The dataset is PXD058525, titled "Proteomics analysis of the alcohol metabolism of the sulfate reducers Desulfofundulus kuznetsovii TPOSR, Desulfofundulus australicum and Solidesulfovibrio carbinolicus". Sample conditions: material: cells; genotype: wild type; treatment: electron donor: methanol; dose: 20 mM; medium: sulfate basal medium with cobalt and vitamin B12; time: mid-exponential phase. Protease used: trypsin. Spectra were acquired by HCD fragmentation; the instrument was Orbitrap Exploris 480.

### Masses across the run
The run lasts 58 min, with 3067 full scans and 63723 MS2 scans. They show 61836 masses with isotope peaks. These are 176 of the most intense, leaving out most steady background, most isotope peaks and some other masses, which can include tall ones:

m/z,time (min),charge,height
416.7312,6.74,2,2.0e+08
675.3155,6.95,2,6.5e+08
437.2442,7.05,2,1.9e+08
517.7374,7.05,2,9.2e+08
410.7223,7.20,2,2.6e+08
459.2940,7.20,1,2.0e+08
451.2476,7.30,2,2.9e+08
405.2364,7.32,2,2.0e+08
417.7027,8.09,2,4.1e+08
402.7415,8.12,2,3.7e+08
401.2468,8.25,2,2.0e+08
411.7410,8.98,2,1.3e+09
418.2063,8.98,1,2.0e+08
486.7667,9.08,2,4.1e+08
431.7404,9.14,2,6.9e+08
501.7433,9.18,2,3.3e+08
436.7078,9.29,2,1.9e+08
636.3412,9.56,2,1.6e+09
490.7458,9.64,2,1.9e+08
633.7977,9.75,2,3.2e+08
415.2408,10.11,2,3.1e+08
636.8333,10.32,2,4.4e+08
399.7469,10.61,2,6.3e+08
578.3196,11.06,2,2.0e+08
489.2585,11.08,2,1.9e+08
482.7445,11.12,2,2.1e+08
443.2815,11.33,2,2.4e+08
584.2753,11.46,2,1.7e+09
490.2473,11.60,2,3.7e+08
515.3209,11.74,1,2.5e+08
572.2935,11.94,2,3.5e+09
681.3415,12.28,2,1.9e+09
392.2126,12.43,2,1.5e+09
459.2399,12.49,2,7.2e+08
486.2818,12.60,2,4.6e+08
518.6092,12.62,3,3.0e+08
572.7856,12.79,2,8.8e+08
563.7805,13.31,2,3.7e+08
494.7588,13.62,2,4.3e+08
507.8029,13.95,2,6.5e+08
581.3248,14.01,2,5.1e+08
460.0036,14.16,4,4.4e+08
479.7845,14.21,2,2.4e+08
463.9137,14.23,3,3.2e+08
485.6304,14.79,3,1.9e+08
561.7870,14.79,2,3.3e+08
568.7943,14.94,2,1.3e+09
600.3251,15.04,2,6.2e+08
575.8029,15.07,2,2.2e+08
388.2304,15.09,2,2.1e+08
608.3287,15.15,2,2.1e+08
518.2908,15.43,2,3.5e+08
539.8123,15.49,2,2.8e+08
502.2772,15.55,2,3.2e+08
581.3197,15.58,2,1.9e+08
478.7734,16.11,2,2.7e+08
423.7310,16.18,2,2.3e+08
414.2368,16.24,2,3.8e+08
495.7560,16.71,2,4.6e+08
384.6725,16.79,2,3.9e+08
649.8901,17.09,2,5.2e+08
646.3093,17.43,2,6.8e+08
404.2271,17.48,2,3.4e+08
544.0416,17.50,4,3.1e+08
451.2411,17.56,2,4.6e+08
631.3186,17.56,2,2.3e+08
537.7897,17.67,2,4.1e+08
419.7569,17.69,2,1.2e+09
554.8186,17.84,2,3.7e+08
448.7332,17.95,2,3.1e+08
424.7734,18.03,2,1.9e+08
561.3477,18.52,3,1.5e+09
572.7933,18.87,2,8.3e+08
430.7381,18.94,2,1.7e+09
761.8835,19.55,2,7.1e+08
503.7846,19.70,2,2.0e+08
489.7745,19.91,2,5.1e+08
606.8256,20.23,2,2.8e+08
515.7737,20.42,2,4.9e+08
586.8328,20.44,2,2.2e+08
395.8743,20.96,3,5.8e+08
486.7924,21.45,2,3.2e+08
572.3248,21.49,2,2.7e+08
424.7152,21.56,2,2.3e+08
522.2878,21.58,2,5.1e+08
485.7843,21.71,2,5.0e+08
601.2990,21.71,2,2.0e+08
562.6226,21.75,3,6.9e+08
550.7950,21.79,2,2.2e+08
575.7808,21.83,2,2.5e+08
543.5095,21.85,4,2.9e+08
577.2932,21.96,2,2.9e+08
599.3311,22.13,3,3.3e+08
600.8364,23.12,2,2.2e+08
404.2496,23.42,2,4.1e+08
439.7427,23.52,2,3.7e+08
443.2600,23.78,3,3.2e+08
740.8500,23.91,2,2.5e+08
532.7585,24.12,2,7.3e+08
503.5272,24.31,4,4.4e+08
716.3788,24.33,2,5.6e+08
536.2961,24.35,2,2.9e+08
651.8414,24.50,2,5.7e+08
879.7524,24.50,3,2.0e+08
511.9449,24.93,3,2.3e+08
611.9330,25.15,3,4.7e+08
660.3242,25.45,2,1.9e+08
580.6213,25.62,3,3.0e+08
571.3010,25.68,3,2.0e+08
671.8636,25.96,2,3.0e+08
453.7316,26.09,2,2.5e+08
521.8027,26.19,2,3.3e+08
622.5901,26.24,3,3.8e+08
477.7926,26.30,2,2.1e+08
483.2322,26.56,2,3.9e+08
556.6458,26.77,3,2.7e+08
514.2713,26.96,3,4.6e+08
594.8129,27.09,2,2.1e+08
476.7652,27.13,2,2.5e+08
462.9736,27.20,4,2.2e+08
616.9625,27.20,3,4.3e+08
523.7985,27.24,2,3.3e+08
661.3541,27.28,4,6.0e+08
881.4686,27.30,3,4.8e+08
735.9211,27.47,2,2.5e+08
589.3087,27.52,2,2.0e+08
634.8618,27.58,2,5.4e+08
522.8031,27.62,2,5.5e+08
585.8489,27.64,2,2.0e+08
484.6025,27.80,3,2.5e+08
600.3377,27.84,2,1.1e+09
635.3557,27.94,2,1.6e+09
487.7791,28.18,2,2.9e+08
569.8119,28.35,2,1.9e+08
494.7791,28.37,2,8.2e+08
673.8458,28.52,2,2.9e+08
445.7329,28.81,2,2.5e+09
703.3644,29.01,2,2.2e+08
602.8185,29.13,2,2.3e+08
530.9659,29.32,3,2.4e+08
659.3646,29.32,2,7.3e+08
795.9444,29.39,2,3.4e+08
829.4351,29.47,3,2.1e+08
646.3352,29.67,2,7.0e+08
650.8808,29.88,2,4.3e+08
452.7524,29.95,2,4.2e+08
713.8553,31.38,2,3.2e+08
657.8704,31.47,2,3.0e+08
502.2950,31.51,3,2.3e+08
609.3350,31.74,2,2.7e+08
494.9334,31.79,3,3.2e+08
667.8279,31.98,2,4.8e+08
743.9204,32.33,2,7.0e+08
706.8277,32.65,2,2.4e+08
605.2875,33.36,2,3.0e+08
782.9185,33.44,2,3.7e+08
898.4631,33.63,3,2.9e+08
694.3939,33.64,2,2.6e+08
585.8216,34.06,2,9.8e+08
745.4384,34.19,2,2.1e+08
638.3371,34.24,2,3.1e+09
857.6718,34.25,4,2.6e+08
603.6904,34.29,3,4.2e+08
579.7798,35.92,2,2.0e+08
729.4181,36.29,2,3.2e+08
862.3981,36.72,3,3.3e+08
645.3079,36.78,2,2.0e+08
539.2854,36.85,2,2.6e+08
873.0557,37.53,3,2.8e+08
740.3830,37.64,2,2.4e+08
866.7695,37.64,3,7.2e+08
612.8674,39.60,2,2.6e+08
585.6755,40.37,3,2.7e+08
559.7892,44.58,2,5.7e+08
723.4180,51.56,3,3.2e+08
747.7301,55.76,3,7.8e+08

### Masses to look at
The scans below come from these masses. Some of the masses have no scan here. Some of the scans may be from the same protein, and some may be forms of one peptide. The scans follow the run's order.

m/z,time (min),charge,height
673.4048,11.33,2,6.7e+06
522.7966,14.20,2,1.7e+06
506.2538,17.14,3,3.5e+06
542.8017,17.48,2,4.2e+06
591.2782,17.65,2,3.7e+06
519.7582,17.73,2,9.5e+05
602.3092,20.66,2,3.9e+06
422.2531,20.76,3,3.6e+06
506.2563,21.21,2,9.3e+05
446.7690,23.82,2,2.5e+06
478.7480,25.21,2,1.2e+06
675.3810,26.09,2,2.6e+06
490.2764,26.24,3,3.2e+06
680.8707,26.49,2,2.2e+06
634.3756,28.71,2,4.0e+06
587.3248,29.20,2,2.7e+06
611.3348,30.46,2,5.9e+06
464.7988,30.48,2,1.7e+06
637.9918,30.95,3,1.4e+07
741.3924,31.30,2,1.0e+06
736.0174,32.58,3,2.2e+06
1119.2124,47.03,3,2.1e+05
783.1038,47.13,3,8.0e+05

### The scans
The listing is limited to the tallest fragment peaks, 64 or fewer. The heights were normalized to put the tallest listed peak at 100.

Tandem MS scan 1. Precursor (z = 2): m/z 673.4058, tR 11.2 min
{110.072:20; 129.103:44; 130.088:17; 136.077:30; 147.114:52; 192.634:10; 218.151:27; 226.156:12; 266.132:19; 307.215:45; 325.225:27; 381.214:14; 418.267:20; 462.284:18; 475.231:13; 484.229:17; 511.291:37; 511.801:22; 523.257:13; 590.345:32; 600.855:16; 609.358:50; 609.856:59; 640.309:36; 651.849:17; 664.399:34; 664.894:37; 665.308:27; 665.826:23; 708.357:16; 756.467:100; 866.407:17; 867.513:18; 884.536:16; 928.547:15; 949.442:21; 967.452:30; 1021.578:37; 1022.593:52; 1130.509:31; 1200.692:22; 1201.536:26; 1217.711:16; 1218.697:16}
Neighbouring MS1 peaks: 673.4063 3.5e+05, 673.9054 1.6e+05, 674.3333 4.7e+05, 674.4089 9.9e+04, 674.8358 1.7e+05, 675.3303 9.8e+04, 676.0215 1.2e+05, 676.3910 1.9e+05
Putative IDs:
1. KPVHQPLQTGLK (0.99)
From: ATP synthase subunit alpha (atpA, A0A6N7IV09, Desulfofundulus thermobenzoicus)
What each peak is: 147.114 = y1, 418.267 = y4, 756.467 = y7, 884.536 = y8, 1021.578 = y9, 511.291 = y9 2+, 1217.711 = y11, 609.358 = y11 2+, 226.156 = b2, 325.225 = b3, 462.284 = b4, 590.345 = b5, 928.547 = b8, 129.103 = y1-H2O, 130.088 = y1-NH3, 867.513 = y8-NH3, 1200.692 = y11-NH3, 600.855 = y11-NH3 2+, 307.215 = b3-H2O, 664.399 = precursor-H2O 2+, 664.894 = precursor-NH3 2+, 110.072 = imm. H, 609.856 = y11 2+ isotope

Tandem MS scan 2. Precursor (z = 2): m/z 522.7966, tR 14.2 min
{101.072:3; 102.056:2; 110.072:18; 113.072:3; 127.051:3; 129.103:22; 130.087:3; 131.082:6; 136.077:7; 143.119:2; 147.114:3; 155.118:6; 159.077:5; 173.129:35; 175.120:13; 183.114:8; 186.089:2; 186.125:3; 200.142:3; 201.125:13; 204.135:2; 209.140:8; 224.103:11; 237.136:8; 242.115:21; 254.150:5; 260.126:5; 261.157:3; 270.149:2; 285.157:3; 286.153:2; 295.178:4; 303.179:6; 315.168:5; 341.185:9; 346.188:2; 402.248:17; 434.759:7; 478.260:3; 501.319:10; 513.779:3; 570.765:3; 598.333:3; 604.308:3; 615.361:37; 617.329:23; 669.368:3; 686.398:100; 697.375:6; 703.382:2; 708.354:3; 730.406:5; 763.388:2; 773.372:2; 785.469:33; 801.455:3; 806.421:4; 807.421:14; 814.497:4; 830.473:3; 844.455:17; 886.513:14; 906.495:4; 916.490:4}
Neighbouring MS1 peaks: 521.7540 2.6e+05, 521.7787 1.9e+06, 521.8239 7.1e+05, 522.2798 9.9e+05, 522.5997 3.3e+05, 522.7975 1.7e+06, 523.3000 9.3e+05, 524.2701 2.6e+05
Putative IDs:
1. ASTVANVVQR (0.99)
From: a variant or close relative of ATP synthase subunit alpha (atpA, A0A6N7IV09, Desulfofundulus thermobenzoicus)
What each peak is: 175.120 = y1, 303.179 = y2, 402.248 = y3, 501.319 = y4, 615.361 = y5, 686.398 = y6, 785.469 = y7, 886.513 = y8, 159.077 = b2, 260.126 = b3, 286.153 = y2-NH3, 598.333 = y5-NH3, 669.368 = y6-NH3, 434.759 = y8-H2O 2+, 242.115 = b3-H2O, 341.185 = b4-H2O, 131.082 = a2, 173.129 = TV-CO internal, 183.114 = TV-H2O internal, 186.089 = AN internal, 201.125 = TV internal, 285.157 = VAN internal, 101.072 = imm. Q

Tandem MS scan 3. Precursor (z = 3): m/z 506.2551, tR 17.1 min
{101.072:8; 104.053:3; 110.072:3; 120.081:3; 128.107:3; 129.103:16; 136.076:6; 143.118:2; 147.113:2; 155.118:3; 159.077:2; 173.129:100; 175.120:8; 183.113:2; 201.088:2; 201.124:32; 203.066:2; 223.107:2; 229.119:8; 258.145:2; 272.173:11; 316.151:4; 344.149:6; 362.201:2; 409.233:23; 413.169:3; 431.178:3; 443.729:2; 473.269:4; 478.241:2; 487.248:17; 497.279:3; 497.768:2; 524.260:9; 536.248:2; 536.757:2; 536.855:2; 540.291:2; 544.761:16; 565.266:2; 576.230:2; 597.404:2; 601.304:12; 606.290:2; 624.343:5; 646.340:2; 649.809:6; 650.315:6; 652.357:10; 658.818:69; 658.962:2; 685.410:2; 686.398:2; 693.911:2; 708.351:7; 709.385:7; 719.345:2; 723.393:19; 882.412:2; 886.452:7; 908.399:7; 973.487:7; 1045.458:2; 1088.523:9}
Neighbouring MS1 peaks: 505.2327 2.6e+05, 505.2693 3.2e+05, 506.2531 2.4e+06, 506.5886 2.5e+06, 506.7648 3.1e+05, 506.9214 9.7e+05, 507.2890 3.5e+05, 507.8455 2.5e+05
Putative IDs:
1. TVDLDSYAKDHPR (0.99)
From: cysteine synthase (C3Y92_06805, A0A4P6HZV0, Solidesulfovibrio carbinolicus)
What each peak is: 175.120 = y1, 272.173 = y2, 409.233 = y3, 524.260 = y4, 652.357 = y5, 723.393 = y6, 362.201 = y6 2+, 886.452 = y7, 443.729 = y7 2+, 973.487 = y8, 487.248 = y8 2+, 1088.523 = y9, 544.761 = y9 2+, 601.304 = y10 2+, 658.818 = y11 2+, 708.351 = y12 2+, 201.124 = b2, 316.151 = b3, 478.241 = y8-H2O 2+, 536.248 = y9-NH3 2+, 649.809 = y11-H2O 2+, 183.113 = b2-H2O, 173.129 = a2, 203.066 = DS internal, 229.119 = DL internal, 344.149 = DLD internal, 431.178 = DLDS internal, 110.072 = imm. H, 136.076 = imm. Y, 650.315 = y11-H2O 2+ isotope

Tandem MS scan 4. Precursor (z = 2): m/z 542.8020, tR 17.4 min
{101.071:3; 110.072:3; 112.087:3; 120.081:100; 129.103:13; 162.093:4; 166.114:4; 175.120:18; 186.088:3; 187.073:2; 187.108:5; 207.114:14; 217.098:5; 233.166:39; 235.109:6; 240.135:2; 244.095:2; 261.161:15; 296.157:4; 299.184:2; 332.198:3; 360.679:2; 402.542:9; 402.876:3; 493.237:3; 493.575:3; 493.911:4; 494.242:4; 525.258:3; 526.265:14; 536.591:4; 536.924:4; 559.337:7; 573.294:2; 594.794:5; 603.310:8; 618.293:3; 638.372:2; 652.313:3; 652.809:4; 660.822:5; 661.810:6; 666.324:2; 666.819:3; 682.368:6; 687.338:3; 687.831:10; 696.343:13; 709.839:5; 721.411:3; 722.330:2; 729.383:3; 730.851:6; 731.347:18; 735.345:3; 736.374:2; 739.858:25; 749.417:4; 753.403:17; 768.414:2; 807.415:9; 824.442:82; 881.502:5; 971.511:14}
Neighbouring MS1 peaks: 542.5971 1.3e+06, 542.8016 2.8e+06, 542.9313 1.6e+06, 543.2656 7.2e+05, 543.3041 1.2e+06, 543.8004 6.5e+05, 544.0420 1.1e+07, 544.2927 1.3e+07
Putative IDs:
1. LFAARPPAGQG (0.99)
From: cysteine synthase (C3Y92_06805, A0A4P6HZV0, Solidesulfovibrio carbinolicus)
What each peak is: 526.265 = y6, 682.368 = y7, 753.403 = y8, 824.442 = y9, 971.511 = y10, 261.161 = b2, 332.198 = b3, 559.337 = b5, 881.502 = b9, 186.088 = y2-H2O, 187.073 = y2-NH3, 244.095 = y3-NH3, 736.374 = y8-NH3, 807.415 = y9-NH3, 233.166 = a2, 299.184 = AAR internal, 101.071 = imm. Q, 112.087 = imm. R-NH3, 120.081 = imm. F

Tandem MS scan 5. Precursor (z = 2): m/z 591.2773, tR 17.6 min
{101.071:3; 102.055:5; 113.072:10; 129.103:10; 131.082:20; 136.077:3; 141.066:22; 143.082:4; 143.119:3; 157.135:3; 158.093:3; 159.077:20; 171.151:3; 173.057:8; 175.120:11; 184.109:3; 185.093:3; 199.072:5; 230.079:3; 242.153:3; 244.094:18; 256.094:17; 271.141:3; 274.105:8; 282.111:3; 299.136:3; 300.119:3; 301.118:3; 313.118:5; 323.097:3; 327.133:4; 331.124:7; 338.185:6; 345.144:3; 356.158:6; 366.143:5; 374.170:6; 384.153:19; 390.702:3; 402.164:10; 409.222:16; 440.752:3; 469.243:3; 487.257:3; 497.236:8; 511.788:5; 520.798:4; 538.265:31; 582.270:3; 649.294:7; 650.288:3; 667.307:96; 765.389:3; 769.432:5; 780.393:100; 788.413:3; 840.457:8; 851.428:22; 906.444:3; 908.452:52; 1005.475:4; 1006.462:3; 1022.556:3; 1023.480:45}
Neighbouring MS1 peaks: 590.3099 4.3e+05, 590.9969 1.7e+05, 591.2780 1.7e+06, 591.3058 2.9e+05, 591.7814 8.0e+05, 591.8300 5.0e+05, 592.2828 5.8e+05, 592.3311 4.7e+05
Putative IDs:
1. GTDGAIEEAYR (0.99)
From: cysteine synthase (C3Y92_06805, A0A4P6HZV0, Solidesulfovibrio carbinolicus)
What each peak is: 175.120 = y1, 338.185 = y2, 409.222 = y3, 538.265 = y4, 667.307 = y5, 780.393 = y6, 390.702 = y6 2+, 851.428 = y7, 908.452 = y8, 1023.480 = y9, 159.077 = b2, 274.105 = b3, 331.124 = b4, 402.164 = b5, 158.093 = y1-NH3, 649.294 = y5-H2O, 1005.475 = y9-H2O, 1006.462 = y9-NH3, 141.066 = b2-H2O, 256.094 = b3-H2O, 313.118 = b4-H2O, 384.153 = b5-H2O, 497.236 = b6-H2O, 131.082 = a2, 374.170 = a5, 582.270 = precursor-H2O 2+, 173.057 = DG internal, 242.153 = GAI internal, 244.094 = DGA internal, 345.144 = TDGA internal, 102.055 = imm. E, 136.077 = imm. Y

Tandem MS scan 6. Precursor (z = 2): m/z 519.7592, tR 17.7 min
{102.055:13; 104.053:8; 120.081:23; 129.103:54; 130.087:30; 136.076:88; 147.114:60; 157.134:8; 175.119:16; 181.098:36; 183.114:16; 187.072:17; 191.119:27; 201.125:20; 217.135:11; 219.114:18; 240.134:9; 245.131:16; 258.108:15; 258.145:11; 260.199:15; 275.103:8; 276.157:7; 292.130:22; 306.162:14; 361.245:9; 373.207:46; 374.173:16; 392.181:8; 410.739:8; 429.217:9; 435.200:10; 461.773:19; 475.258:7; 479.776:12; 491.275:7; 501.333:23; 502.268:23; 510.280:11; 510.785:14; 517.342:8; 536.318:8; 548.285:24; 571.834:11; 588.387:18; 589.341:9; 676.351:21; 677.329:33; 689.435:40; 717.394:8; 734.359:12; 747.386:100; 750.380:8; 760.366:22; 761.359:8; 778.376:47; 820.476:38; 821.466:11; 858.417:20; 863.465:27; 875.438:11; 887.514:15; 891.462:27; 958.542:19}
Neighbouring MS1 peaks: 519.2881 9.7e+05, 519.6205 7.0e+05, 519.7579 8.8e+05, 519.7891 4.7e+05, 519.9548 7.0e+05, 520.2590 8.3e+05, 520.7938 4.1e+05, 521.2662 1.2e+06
Putative IDs:
1. YQAQIEMR (0.99)
From: ATP synthase subunit alpha (atpA, A0A6N7IV09, Desulfofundulus thermobenzoicus)
What each peak is: 175.119 = y1, 306.162 = y2, 435.200 = y3, 548.285 = y4, 676.351 = y5, 747.386 = y6, 875.438 = y7, 292.130 = b2, 858.417 = y7-NH3, 429.217 = y7-H2O 2+, 275.103 = b2-NH3, 374.173 = IEM internal, 102.055 = imm. E, 104.053 = imm. M, 136.076 = imm. Y

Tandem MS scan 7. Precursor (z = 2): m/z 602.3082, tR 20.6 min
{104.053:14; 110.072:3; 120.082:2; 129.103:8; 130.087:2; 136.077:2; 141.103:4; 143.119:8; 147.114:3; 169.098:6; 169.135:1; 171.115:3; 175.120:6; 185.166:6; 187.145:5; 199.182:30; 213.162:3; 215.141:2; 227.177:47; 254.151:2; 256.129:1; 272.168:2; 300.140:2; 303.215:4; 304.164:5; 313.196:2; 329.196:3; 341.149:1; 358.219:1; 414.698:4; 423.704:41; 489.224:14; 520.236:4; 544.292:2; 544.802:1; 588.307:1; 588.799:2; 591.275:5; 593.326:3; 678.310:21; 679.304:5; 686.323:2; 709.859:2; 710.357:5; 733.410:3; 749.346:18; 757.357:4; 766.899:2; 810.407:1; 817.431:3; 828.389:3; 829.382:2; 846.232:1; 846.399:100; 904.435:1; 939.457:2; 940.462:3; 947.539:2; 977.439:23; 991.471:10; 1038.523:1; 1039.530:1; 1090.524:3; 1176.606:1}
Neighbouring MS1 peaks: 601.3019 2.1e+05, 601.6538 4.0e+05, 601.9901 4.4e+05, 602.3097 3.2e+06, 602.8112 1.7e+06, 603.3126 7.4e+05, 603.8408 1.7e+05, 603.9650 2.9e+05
Putative IDs:
1. LLMPASASEER (0.99)
From: cysteine synthase (C3Y92_06805, A0A4P6HZV0, Solidesulfovibrio carbinolicus)
What each peak is: 175.120 = y1, 304.164 = y2, 520.236 = y4, 591.275 = y5, 678.310 = y6, 749.346 = y7, 846.399 = y8, 423.704 = y8 2+, 977.439 = y9, 489.224 = y9 2+, 1090.524 = y10, 227.177 = b2, 358.219 = b3, 828.389 = y8-H2O, 414.698 = y8-H2O 2+, 199.182 = a2, 141.103 = PA-CO internal, 169.098 = PA internal, 256.129 = PAS internal, 300.140 = MPA internal, 104.053 = imm. M

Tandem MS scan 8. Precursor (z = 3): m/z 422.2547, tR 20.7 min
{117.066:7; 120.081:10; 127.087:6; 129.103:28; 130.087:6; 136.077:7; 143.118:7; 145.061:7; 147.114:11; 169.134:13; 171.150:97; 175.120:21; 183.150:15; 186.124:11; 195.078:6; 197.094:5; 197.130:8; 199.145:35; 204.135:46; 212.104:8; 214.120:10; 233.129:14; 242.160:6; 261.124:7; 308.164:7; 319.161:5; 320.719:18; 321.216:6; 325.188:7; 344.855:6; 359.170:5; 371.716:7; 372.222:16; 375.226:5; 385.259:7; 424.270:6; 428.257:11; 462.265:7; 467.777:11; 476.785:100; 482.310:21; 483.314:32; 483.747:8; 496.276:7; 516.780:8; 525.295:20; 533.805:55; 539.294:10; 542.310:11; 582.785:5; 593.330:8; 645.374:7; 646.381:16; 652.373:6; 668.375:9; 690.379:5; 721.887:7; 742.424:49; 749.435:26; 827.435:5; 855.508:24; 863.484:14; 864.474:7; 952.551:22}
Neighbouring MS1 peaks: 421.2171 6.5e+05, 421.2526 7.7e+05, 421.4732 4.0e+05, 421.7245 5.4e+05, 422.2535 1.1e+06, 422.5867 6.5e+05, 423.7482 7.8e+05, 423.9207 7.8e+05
Putative IDs:
1. VVNPLGRPLDGK (0.99)
From: ATP synthase subunit alpha (atpA, A0A6N7IV09, Desulfofundulus thermobenzoicus)
What each peak is: 147.114 = y1, 204.135 = y2, 319.161 = y3, 742.424 = y7, 371.716 = y7 2+, 855.508 = y8, 428.257 = y8 2+, 476.785 = y9 2+, 533.805 = y10 2+, 199.145 = b2, 129.103 = y1-H2O, 130.087 = y1-NH3, 186.124 = y2-H2O, 668.375 = y6-NH3, 467.777 = y9-H2O 2+, 525.295 = y10-NH3 2+, 171.150 = a2, 212.104 = NP internal, 214.120 = VN internal, 325.188 = NPL internal, 424.270 = PLGR internal

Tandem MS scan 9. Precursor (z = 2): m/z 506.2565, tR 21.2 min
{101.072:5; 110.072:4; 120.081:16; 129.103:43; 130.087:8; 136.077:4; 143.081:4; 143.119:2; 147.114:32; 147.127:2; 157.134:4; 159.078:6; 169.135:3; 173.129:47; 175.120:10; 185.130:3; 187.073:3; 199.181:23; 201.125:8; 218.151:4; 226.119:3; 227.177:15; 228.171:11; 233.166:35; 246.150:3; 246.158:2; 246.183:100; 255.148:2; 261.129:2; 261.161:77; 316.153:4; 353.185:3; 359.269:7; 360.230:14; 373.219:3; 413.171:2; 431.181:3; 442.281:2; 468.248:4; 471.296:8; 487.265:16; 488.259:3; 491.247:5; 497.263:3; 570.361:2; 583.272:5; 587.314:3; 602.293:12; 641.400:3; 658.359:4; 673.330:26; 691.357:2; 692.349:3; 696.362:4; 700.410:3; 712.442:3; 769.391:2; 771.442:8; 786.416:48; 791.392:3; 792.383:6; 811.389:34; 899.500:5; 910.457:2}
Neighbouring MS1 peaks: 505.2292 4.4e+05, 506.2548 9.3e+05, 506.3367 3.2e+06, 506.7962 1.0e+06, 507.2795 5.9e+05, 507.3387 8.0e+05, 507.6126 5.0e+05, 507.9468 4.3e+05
Compared with scan 3, this peptide measures about 505.25 Da lighter. Recurring here: scan 3's b2 and b3. Moved by the same mass: that scan's y5 to 147.114 (y1 here), y6 to 218.151 (y2 here), y8 to 468.248 (y4 here), y9 to 583.272 (y5 here).
Putative IDs:
1. TVDLDSYAK (0.99)
From: cysteine synthase (C3Y92_06805, A0A4P6HZV0, Solidesulfovibrio carbinolicus)
What each peak is: 147.114 = y1, 218.151 = y2, 468.248 = y4, 583.272 = y5, 696.362 = y6, 811.389 = y7, 910.457 = y8, 201.125 = b2, 316.153 = b3, 129.103 = y1-H2O, 130.087 = y1-NH3, 173.129 = a2, 431.181 = DLDS internal, 136.077 = imm. Y
Looks chimeric with: LLLADNPTR/2 at m/z 506.80, with 175.120 = y1, 227.177 = b2, 373.219 = y3, 487.265 = y4, 602.293 = y5, 673.330 = y6, 786.416 = y7, 899.500 = y8

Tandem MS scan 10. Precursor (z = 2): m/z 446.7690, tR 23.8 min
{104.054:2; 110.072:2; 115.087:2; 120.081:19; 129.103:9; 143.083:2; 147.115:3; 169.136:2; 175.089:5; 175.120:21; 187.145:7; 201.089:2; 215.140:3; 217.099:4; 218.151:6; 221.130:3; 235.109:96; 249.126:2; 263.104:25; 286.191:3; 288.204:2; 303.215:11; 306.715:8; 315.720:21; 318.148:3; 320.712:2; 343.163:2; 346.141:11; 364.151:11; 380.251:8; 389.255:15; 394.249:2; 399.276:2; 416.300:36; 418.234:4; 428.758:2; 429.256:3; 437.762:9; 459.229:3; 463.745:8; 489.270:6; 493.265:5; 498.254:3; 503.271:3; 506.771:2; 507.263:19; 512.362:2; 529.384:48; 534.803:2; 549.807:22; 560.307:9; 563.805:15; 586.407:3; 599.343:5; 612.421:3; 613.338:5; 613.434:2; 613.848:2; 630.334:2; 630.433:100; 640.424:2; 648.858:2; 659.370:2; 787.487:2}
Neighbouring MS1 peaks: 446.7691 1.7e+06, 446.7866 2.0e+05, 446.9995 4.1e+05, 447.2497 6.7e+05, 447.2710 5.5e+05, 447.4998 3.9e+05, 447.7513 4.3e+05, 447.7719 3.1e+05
Putative IDs:
1. DFTLLKR (0.99)
From: cysteine synthase (C3Y92_06805, A0A4P6HZV0, Solidesulfovibrio carbinolicus)
What each peak is: 175.120 = y1, 303.215 = y2, 416.300 = y3, 529.384 = y4, 630.433 = y5, 315.720 = y5 2+, 389.255 = y6 2+, 263.104 = b2, 364.151 = b3, 286.191 = y2-NH3, 399.276 = y3-NH3, 512.362 = y4-NH3, 612.421 = y5-H2O, 306.715 = y5-H2O 2+, 380.251 = y6-H2O 2+, 346.141 = b3-H2O, 459.229 = b4-H2O, 235.109 = a2, 437.762 = precursor-H2O 2+, 187.145 = TL-CO internal, 215.140 = TL internal, 221.130 = FT-CO internal, 249.126 = FT internal, 120.081 = imm. F

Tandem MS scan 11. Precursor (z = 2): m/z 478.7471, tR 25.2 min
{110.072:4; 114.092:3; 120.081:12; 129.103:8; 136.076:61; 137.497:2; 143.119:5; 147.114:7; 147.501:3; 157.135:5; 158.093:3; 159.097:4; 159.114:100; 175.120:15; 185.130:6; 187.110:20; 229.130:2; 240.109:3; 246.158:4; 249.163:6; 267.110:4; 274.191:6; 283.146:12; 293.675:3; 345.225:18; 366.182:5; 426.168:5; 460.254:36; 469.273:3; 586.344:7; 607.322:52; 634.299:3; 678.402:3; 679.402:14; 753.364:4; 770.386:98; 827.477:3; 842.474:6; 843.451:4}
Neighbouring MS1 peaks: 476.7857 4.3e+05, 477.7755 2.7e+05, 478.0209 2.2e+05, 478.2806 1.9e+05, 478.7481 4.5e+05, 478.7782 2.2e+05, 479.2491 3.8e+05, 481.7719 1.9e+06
Putative IDs:
1. SVYFDVAR (0.99)
From: cysteine synthase (C3Y92_06805, A0A4P6HZV0, Solidesulfovibrio carbinolicus)
What each peak is: 175.120 = y1, 246.158 = y2, 345.225 = y3, 460.254 = y4, 607.322 = y5, 770.386 = y6, 187.110 = b2, 158.093 = y1-NH3, 229.130 = y2-NH3, 753.364 = y6-NH3, 159.114 = a2, 426.168 = YFD internal, 120.081 = imm. F, 136.076 = imm. Y

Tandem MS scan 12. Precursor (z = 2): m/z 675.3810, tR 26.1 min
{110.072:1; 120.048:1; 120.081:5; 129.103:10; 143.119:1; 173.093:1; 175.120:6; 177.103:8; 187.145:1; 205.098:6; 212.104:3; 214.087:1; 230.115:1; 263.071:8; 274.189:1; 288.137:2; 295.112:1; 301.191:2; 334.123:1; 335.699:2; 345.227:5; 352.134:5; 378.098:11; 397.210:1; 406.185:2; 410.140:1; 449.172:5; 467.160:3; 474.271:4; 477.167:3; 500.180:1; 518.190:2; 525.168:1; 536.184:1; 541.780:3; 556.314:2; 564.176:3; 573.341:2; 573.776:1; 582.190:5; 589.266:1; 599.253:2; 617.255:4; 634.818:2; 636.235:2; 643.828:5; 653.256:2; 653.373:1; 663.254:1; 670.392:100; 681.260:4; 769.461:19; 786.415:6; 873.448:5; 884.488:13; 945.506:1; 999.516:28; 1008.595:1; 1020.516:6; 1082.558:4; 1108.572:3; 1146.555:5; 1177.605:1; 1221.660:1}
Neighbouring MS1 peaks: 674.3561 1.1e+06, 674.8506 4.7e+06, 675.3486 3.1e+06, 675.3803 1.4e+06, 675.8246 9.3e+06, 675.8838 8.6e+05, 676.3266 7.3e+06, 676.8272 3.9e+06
Putative IDs:
1. KIYELFPSGPAK (0.90)
From: tRNA 2-thiouridine synthesizing protein E (SAMN02745219_00880, A0A1M6DA88, Desulfofundulus thermosubterraneus)
What each peak is: 556.314 = y6, 945.506 = y9, 1108.572 = y10, 1221.660 = y11, 129.103 = y1-H2O, 120.081 = imm. F
Looks chimeric with: GFM(ox)DDVPVEAVR/2 at m/z 675.82, with 175.120 = y1, 205.098 = b2, 274.189 = y2, 345.227 = y3, 352.134 = b3, 467.160 = b4, 474.271 = y4, 582.190 = b5, 670.392 = y6, 681.260 = b6, 769.461 = y7, 884.488 = y8, 999.516 = y9

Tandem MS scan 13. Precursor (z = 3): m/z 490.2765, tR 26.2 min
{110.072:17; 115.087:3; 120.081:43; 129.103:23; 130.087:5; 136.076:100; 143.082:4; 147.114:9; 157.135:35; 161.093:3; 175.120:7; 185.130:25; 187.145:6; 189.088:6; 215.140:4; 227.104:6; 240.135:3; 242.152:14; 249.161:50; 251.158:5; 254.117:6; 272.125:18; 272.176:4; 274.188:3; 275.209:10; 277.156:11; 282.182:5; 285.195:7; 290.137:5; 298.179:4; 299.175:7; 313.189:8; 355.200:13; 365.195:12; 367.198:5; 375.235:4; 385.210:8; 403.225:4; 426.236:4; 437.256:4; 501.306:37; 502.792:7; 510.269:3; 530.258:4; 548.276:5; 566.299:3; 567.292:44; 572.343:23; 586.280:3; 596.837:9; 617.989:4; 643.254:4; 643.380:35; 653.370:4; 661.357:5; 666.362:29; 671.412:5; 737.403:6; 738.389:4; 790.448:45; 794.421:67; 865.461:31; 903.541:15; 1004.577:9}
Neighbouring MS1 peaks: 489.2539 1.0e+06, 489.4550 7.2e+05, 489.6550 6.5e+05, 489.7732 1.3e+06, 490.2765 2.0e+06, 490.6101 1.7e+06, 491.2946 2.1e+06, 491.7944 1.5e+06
Putative IDs:
1. YLSTTLFAAPEKK (0.99)
From: cysteine synthase (C3Y92_06805, A0A4P6HZV0, Solidesulfovibrio carbinolicus)
What each peak is: 147.114 = y1, 275.209 = y2, 501.306 = y4, 251.158 = y4 2+, 572.343 = y5, 643.380 = y6, 790.448 = y7, 903.541 = y8, 1004.577 = y9, 502.792 = y9 2+, 596.837 = y11 2+, 653.370 = y12 2+, 277.156 = b2, 129.103 = y1-H2O, 130.087 = y1-NH3, 242.152 = y4-H2O 2+, 313.189 = y6-H2O 2+, 548.276 = b5-H2O, 661.357 = b6-H2O, 249.161 = a2, 115.087 = AA-CO internal, 143.082 = AA internal, 161.093 = ST-CO internal, 187.145 = TL-CO internal, 189.088 = ST internal, 215.140 = TL internal, 227.104 = PE internal, 240.135 = AAP internal, 272.125 = STT-H2O internal, 290.137 = STT internal, 355.200 = PEK internal, 426.236 = APEK internal, 120.081 = imm. F, 136.076 = imm. Y
Looks chimeric with: IAGAVGFSTR/2 at m/z 489.77, with 175.120 = y1, 185.130 = b2, 510.269 = y4, 567.292 = y5, 666.362 = y6, 737.403 = y7, 794.421 = y8, 865.461 = y9

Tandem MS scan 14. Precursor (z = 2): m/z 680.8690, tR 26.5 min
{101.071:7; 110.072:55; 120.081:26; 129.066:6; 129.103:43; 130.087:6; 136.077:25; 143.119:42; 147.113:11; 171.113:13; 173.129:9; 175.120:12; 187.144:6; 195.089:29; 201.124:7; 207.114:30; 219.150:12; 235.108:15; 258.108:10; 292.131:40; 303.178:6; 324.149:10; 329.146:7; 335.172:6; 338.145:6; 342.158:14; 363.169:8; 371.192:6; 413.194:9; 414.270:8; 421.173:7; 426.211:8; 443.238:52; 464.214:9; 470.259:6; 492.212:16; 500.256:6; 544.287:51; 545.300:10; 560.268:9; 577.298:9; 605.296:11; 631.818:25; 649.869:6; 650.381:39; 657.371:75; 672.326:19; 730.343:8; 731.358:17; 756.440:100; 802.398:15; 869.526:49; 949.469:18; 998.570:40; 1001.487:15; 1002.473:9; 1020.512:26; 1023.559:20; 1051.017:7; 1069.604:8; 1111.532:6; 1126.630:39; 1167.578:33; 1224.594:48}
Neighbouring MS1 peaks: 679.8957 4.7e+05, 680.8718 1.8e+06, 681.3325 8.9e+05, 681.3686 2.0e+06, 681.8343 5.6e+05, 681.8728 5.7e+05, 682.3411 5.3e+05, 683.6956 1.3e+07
Putative IDs:
1. AYGAEIVLTPGNR (0.99)
From: cysteine synthase (C3Y92_06805, A0A4P6HZV0, Solidesulfovibrio carbinolicus)
What each peak is: 175.120 = y1, 443.238 = y4, 544.287 = y5, 657.371 = y6, 756.440 = y7, 869.526 = y8, 998.570 = y9, 1069.604 = y10, 1126.630 = y11, 235.108 = b2, 292.131 = b3, 363.169 = b4, 492.212 = b5, 605.296 = b6, 426.211 = y4-NH3, 207.114 = a2, 335.172 = a4, 464.214 = a5, 577.298 = a6, 101.071 = GA-CO internal, 129.066 = GA internal, 258.108 = GAE internal, 371.192 = GAEI internal, 421.173 = YGAE internal, 136.077 = imm. Y
Looks chimeric with: HGFAFAGQNAWR/2 at m/z 681.33, with 195.089 = b2, 342.158 = b3, 413.194 = b4, 560.268 = b5, 731.358 = y6, 802.398 = y7, 949.469 = y8, 1020.512 = y9, 1167.578 = y10, 1224.594 = y11

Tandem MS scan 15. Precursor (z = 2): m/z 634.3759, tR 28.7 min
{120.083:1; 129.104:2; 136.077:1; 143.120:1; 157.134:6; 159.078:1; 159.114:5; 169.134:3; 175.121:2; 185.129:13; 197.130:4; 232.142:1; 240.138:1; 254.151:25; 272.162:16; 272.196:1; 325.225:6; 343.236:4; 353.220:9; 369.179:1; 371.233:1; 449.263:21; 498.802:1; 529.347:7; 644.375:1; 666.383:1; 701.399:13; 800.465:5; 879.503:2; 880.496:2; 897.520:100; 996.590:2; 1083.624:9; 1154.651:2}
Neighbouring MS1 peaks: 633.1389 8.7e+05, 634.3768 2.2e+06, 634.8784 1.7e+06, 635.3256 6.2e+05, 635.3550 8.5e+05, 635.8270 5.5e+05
Putative IDs:
1. IASVPVGDALIGR (0.99)
From: ATP synthase subunit alpha (atpA, A0A6N7IV09, Desulfofundulus thermobenzoicus)
What each peak is: 175.121 = y1, 232.142 = y2, 529.347 = y5, 644.375 = y6, 701.399 = y7, 800.465 = y8, 897.520 = y9, 449.263 = y9 2+, 996.590 = y10, 498.802 = y10 2+, 1083.624 = y11, 1154.651 = y12, 185.129 = b2, 272.162 = b3, 371.233 = b4, 879.503 = y9-H2O, 880.496 = y9-NH3, 254.151 = b3-H2O, 353.220 = b4-H2O, 157.134 = a2, 343.236 = a4, 159.078 = AS internal, 169.134 = VP-CO internal, 197.130 = VP internal, 369.179 = PVGD internal

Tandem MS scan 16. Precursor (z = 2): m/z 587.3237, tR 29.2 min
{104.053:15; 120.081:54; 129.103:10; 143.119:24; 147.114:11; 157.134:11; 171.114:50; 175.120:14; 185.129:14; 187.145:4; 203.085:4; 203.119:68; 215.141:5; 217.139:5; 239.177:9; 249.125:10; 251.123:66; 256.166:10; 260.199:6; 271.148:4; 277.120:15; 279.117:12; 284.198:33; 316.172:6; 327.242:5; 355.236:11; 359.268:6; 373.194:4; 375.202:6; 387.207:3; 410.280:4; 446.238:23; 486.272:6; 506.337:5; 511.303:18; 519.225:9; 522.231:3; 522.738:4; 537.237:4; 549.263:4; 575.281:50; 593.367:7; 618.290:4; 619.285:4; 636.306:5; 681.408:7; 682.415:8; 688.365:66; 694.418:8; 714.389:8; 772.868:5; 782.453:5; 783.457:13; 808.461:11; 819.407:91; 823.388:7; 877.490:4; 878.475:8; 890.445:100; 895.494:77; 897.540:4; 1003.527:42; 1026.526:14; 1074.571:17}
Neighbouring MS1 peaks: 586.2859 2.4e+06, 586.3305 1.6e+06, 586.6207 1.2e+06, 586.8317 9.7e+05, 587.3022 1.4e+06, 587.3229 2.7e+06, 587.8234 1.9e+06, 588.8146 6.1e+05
Putative IDs:
1. VALAMIEAAER (0.99)
From: cysteine synthase (C3Y92_06805, A0A4P6HZV0, Solidesulfovibrio carbinolicus)
What each peak is: 175.120 = y1, 375.202 = y3, 446.238 = y4, 575.281 = y5, 688.365 = y6, 819.407 = y7, 890.445 = y8, 1003.527 = y9, 1074.571 = y10, 171.114 = b2, 284.198 = b3, 355.236 = b4, 486.272 = b5, 143.119 = a2, 327.242 = a4, 157.134 = AL-CO internal, 185.129 = AL internal, 203.085 = AM internal, 256.166 = ALA internal, 316.172 = LAM internal, 387.207 = ALAM internal, 104.053 = imm. M
Looks chimeric with: FMSNTSFVLK/2 at m/z 587.30, with 147.114 = y1, 260.199 = y2, 279.117 = b2, 359.268 = y3, 506.337 = y4, 593.367 = y5, 694.418 = y6, 808.461 = y7, 895.494 = y8

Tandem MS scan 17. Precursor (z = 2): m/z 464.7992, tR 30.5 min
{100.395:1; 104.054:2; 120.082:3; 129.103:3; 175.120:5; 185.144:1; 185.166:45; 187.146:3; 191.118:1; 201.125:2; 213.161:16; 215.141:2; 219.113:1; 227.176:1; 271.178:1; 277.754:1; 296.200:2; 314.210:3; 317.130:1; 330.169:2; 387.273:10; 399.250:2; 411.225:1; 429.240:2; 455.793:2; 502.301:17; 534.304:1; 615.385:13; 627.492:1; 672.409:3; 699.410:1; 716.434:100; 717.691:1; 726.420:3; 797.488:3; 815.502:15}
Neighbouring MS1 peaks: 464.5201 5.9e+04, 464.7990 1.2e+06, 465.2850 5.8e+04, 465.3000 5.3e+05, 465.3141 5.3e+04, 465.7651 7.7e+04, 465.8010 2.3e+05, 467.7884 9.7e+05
Putative IDs:
1. IVTLDVLR (0.99)
From: cysteine synthase (C3Y92_06805, A0A4P6HZV0, Solidesulfovibrio carbinolicus)
What each peak is: 175.120 = y1, 387.273 = y3, 502.301 = y4, 615.385 = y5, 716.434 = y6, 815.502 = y7, 213.161 = b2, 314.210 = b3, 271.178 = y2-NH3, 699.410 = y6-NH3, 797.488 = y7-H2O, 399.250 = y7-H2O 2+, 296.200 = b3-H2O, 185.166 = a2, 455.793 = precursor-H2O 2+, 187.146 = TL-CO internal, 201.125 = VT internal, 215.141 = TL internal, 330.169 = TLD internal

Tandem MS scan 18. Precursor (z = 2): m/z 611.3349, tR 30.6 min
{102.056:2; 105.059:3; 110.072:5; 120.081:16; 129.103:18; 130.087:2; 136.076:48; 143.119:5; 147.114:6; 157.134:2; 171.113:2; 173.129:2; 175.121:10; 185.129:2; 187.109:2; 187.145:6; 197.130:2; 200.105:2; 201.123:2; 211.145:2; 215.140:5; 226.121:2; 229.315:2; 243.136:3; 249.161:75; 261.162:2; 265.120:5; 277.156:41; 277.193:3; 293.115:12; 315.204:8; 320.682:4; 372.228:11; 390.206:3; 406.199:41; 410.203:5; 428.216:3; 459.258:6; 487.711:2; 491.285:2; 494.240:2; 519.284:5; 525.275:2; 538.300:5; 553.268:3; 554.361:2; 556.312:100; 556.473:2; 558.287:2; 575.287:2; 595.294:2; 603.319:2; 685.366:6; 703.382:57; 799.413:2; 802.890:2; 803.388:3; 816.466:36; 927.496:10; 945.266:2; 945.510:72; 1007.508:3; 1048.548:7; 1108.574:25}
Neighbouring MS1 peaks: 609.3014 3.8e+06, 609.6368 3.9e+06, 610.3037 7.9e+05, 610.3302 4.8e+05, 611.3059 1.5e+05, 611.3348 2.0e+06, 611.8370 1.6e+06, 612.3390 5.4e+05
Against scan 12, this peptide measures about 128.09 Da lighter. Shared peaks include that scan's y6, y9 and y10.
Putative IDs:
1. IYELFPSGPAK (0.99)
From: tRNA 2-thiouridine synthesizing protein E (SAMN02745219_00880, A0A1M6DA88, Desulfofundulus thermosubterraneus)
What each peak is: 147.114 = y1, 315.204 = y3, 372.228 = y4, 459.258 = y5, 556.312 = y6, 703.382 = y7, 816.466 = y8, 945.510 = y9, 1108.574 = y10, 277.156 = b2, 406.199 = b3, 519.284 = b4, 129.103 = y1-H2O, 130.087 = y1-NH3, 201.123 = y2-NH3, 538.300 = y6-H2O, 685.366 = y7-H2O, 927.496 = y9-H2O, 249.161 = a2, 491.285 = a4, 215.140 = EL-CO internal, 226.121 = GPA internal, 243.136 = EL internal, 261.162 = LF internal, 265.120 = YE-CO internal, 293.115 = YE internal, 390.206 = ELF internal, 410.203 = PSGPA internal, 553.268 = YELF internal, 102.056 = imm. E, 120.081 = imm. F, 136.076 = imm. Y

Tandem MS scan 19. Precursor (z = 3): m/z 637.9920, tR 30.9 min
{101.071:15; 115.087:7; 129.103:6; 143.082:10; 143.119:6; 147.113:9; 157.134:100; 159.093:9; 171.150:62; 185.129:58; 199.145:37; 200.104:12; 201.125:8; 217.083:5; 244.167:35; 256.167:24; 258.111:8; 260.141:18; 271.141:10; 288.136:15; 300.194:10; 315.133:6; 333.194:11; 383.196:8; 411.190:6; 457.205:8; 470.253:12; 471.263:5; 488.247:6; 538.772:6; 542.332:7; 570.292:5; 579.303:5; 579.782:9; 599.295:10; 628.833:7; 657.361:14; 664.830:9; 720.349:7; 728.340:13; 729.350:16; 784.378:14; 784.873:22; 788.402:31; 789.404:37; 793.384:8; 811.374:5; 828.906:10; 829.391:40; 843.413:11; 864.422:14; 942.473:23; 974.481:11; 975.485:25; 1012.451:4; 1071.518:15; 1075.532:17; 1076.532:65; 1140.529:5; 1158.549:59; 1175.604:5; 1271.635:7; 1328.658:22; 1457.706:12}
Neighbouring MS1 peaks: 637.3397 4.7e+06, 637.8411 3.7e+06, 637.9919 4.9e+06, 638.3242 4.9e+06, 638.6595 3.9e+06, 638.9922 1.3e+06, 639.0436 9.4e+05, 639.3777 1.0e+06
Putative IDs:
1. ALAAQEGISELTEEHWK (0.99)
From: tRNA 2-thiouridine synthesizing protein E (SAMN02745219_00880, A0A1M6DA88, Desulfofundulus thermosubterraneus)
What each peak is: 147.113 = y1, 333.194 = y2, 470.253 = y3, 599.295 = y4, 728.340 = y5, 829.391 = y6, 942.473 = y7, 1071.518 = y8, 1158.549 = y9, 579.782 = y9 2+, 1271.635 = y10, 1328.658 = y11, 664.830 = y11 2+, 1457.706 = y12, 729.350 = y12 2+, 793.384 = y13 2+, 828.906 = y14 2+, 864.422 = y15 2+, 185.129 = b2, 256.167 = b3, 129.103 = y1-H2O, 811.374 = y6-H2O, 1140.529 = y9-H2O, 720.349 = y12-H2O 2+, 784.378 = y13-H2O 2+, 784.873 = y13-NH3 2+, 157.134 = a2, 115.087 = AA-CO internal, 143.082 = AA internal, 200.104 = AQ internal, 201.125 = IS internal, 217.083 = SE internal, 258.111 = QE internal, 271.141 = AAQ internal, 315.133 = QEG internal, 101.071 = imm. Q, 159.093 = imm. W
Looks chimeric with: VVTWMDQGLPK/2 at m/z 637.34, with 199.145 = b2, 244.167 = y2, 300.194 = b3, 542.332 = y5, 657.361 = y6, 788.402 = y7, 974.481 = y8, 1075.532 = y9

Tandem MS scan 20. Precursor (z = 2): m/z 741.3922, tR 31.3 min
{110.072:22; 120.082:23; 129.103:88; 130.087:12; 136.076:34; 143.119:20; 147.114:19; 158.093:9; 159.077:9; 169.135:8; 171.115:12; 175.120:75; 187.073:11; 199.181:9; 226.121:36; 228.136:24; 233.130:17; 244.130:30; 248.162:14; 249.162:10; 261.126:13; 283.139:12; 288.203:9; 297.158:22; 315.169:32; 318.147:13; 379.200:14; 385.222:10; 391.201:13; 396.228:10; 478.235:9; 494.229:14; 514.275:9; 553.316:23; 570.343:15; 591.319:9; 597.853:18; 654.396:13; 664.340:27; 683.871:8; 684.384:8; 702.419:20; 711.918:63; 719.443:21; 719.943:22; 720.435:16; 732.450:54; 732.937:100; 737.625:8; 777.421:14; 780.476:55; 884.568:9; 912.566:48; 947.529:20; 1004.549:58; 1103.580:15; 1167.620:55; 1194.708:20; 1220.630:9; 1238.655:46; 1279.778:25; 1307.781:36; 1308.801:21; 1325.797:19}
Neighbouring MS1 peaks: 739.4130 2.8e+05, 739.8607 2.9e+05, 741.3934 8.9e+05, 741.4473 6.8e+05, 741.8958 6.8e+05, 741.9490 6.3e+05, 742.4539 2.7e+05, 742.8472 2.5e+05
Putative IDs:
1. DKAYGGLLGLDMTK (0.99)
From: cysteine synthase (C3Y92_06805, A0A4P6HZV0, Solidesulfovibrio carbinolicus)
What each peak is: 147.114 = y1, 248.162 = y2, 379.200 = y3, 494.229 = y4, 664.340 = y6, 777.421 = y7, 947.529 = y9, 1004.549 = y10, 1167.620 = y11, 1238.655 = y12, 683.871 = y13 2+, 244.130 = b2, 315.169 = b3, 478.235 = b4, 1103.580 = b11, 129.103 = y1-H2O, 130.087 = y1-NH3, 1220.630 = y12-H2O, 226.121 = b2-H2O, 297.158 = b3-H2O, 228.136 = GGL internal, 391.201 = YGGL internal, 136.076 = imm. Y

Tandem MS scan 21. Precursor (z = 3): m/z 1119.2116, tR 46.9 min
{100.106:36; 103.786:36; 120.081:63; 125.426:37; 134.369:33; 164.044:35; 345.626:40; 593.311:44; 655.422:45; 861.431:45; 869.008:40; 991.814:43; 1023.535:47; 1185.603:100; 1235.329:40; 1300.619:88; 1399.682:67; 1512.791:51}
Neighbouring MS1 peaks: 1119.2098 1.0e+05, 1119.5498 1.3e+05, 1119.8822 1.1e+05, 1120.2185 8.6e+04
Putative IDs:
1. PSINVNGVEIEQDEDGFIVDPNLWNEDVAK (0.60)
From: a variant or close relative of tRNA 2-thiouridine synthesizing protein E (SAMN02745219_00880, A0A1M6DA88, Desulfofundulus thermosubterraneus), if the peptide is right
What each peak is: 1185.603 = y10, 1300.619 = y11, 1399.682 = y12, 1512.791 = y13, 1023.535 = b10, 120.081 = imm. F

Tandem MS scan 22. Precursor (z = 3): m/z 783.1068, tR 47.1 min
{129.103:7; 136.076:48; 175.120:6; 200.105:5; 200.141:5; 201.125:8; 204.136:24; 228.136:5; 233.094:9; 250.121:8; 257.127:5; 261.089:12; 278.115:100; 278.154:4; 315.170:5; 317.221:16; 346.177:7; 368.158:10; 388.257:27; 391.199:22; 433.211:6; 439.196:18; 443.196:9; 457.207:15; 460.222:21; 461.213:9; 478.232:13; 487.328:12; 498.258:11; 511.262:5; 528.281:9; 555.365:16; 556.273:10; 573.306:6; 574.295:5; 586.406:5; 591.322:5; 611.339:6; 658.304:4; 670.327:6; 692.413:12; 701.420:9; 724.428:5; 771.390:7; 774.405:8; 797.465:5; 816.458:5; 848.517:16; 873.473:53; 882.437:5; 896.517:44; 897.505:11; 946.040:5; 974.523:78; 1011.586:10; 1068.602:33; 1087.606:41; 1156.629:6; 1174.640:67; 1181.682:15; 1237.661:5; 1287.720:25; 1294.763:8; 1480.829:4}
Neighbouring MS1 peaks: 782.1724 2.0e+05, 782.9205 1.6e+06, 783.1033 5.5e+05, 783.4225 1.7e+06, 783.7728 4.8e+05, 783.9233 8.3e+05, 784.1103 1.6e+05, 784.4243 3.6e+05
Putative IDs:
1. EGAQAVPTLADLLGYGVHPLAVR (0.99)
From: cysteine synthase (C3Y92_06805, A0A4P6HZV0, Solidesulfovibrio carbinolicus)
What each peak is: 175.120 = y1, 555.365 = y5, 692.413 = y6, 848.517 = y8, 1011.586 = y9, 1068.602 = y10, 1181.682 = y11, 1294.763 = y12, 1480.829 = y14, 797.465 = y15 2+, 896.517 = y17 2+, 946.040 = y18 2+, 457.207 = b5, 556.273 = b6, 368.158 = b4-H2O, 439.196 = b5-H2O, 528.281 = a6, 257.127 = GAQ internal, 498.258 = PTLAD internal, 611.339 = PTLADL internal, 136.076 = imm. Y
Looks chimeric with: YNLSLTGDDVVALGK/2 at m/z 782.92, with 204.136 = y2, 278.115 = b2, 317.221 = y3, 388.257 = y4, 391.199 = b3, 478.232 = b4, 487.328 = y5, 701.420 = y7, 873.473 = y9, 974.523 = y10, 1087.606 = y11, 1174.640 = y12, 1287.720 = y13

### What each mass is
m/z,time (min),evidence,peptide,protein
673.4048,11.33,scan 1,KPVHQPLQTGLK,atpA
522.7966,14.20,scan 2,ASTVANVVQR,a variant or close relative of atpA
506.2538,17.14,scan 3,TVDLDSYAKDHPR,cysteine synthase (A0A4P6HZV0)
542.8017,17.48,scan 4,LFAARPPAGQG,cysteine synthase (A0A4P6HZV0)
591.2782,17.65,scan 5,GTDGAIEEAYR,cysteine synthase (A0A4P6HZV0)
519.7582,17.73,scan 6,YQAQIEMR,atpA
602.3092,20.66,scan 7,LLMPASASEER,cysteine synthase (A0A4P6HZV0)
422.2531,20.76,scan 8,VVNPLGRPLDGK,atpA
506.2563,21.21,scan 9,TVDLDSYAK,cysteine synthase (A0A4P6HZV0)
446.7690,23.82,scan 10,DFTLLKR,cysteine synthase (A0A4P6HZV0)
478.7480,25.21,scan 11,SVYFDVAR,cysteine synthase (A0A4P6HZV0)
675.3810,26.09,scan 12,KIYELFPSGPAK,tRNA 2-thiouridine synthesizing protein E (A0A1M6DA88)
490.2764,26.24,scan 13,YLSTTLFAAPEKK,cysteine synthase (A0A4P6HZV0)
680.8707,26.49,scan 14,AYGAEIVLTPGNR,cysteine synthase (A0A4P6HZV0)
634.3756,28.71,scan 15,IASVPVGDALIGR,atpA
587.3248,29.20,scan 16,VALAMIEAAER,cysteine synthase (A0A4P6HZV0)
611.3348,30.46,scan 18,IYELFPSGPAK,tRNA 2-thiouridine synthesizing protein E (A0A1M6DA88)
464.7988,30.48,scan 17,IVTLDVLR,cysteine synthase (A0A4P6HZV0)
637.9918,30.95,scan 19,ALAAQEGISELTEEHWK,tRNA 2-thiouridine synthesizing protein E (A0A1M6DA88)
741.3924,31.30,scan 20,DKAYGGLLGLDMTK,cysteine synthase (A0A4P6HZV0)
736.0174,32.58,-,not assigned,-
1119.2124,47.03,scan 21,PSINVNGVEIEQDEDGFIVDPNLWNEDVAK (uncertain),"a variant or close relative of tRNA 2-thiouridine synthesizing protein E (A0A1M6DA88), if the peptide is right"
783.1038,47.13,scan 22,EGAQAVPTLADLLGYGVHPLAVR,cysteine synthase (A0A4P6HZV0)

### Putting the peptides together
- Scans 1, 2, 6, 8 and 15: 5 peptides of ATP synthase subunit alpha (atpA, A0A6N7IV09, Desulfofundulus thermobenzoicus) or of its close relatives.
- Scans 3, 4, 5, 7, 9, 10, 11, 13, 14, 16, 17, 20 and 22: 13 peptides of cysteine synthase (C3Y92_06805, A0A4P6HZV0, Solidesulfovibrio carbinolicus). These scans cover residues 46-56, 91-101, 107-130, 290-302, 345-352, 440-461, 467-486, 566-588 and 761-771 of its 771 residues.
- Scans 12, 18 and 19: 3 peptides of tRNA 2-thiouridine synthesizing protein E (SAMN02745219_00880, A0A1M6DA88, Desulfofundulus thermosubterraneus). These scans cover residues 32-48 and 79-90 of its 105 residues. Scan 21 may belong here too.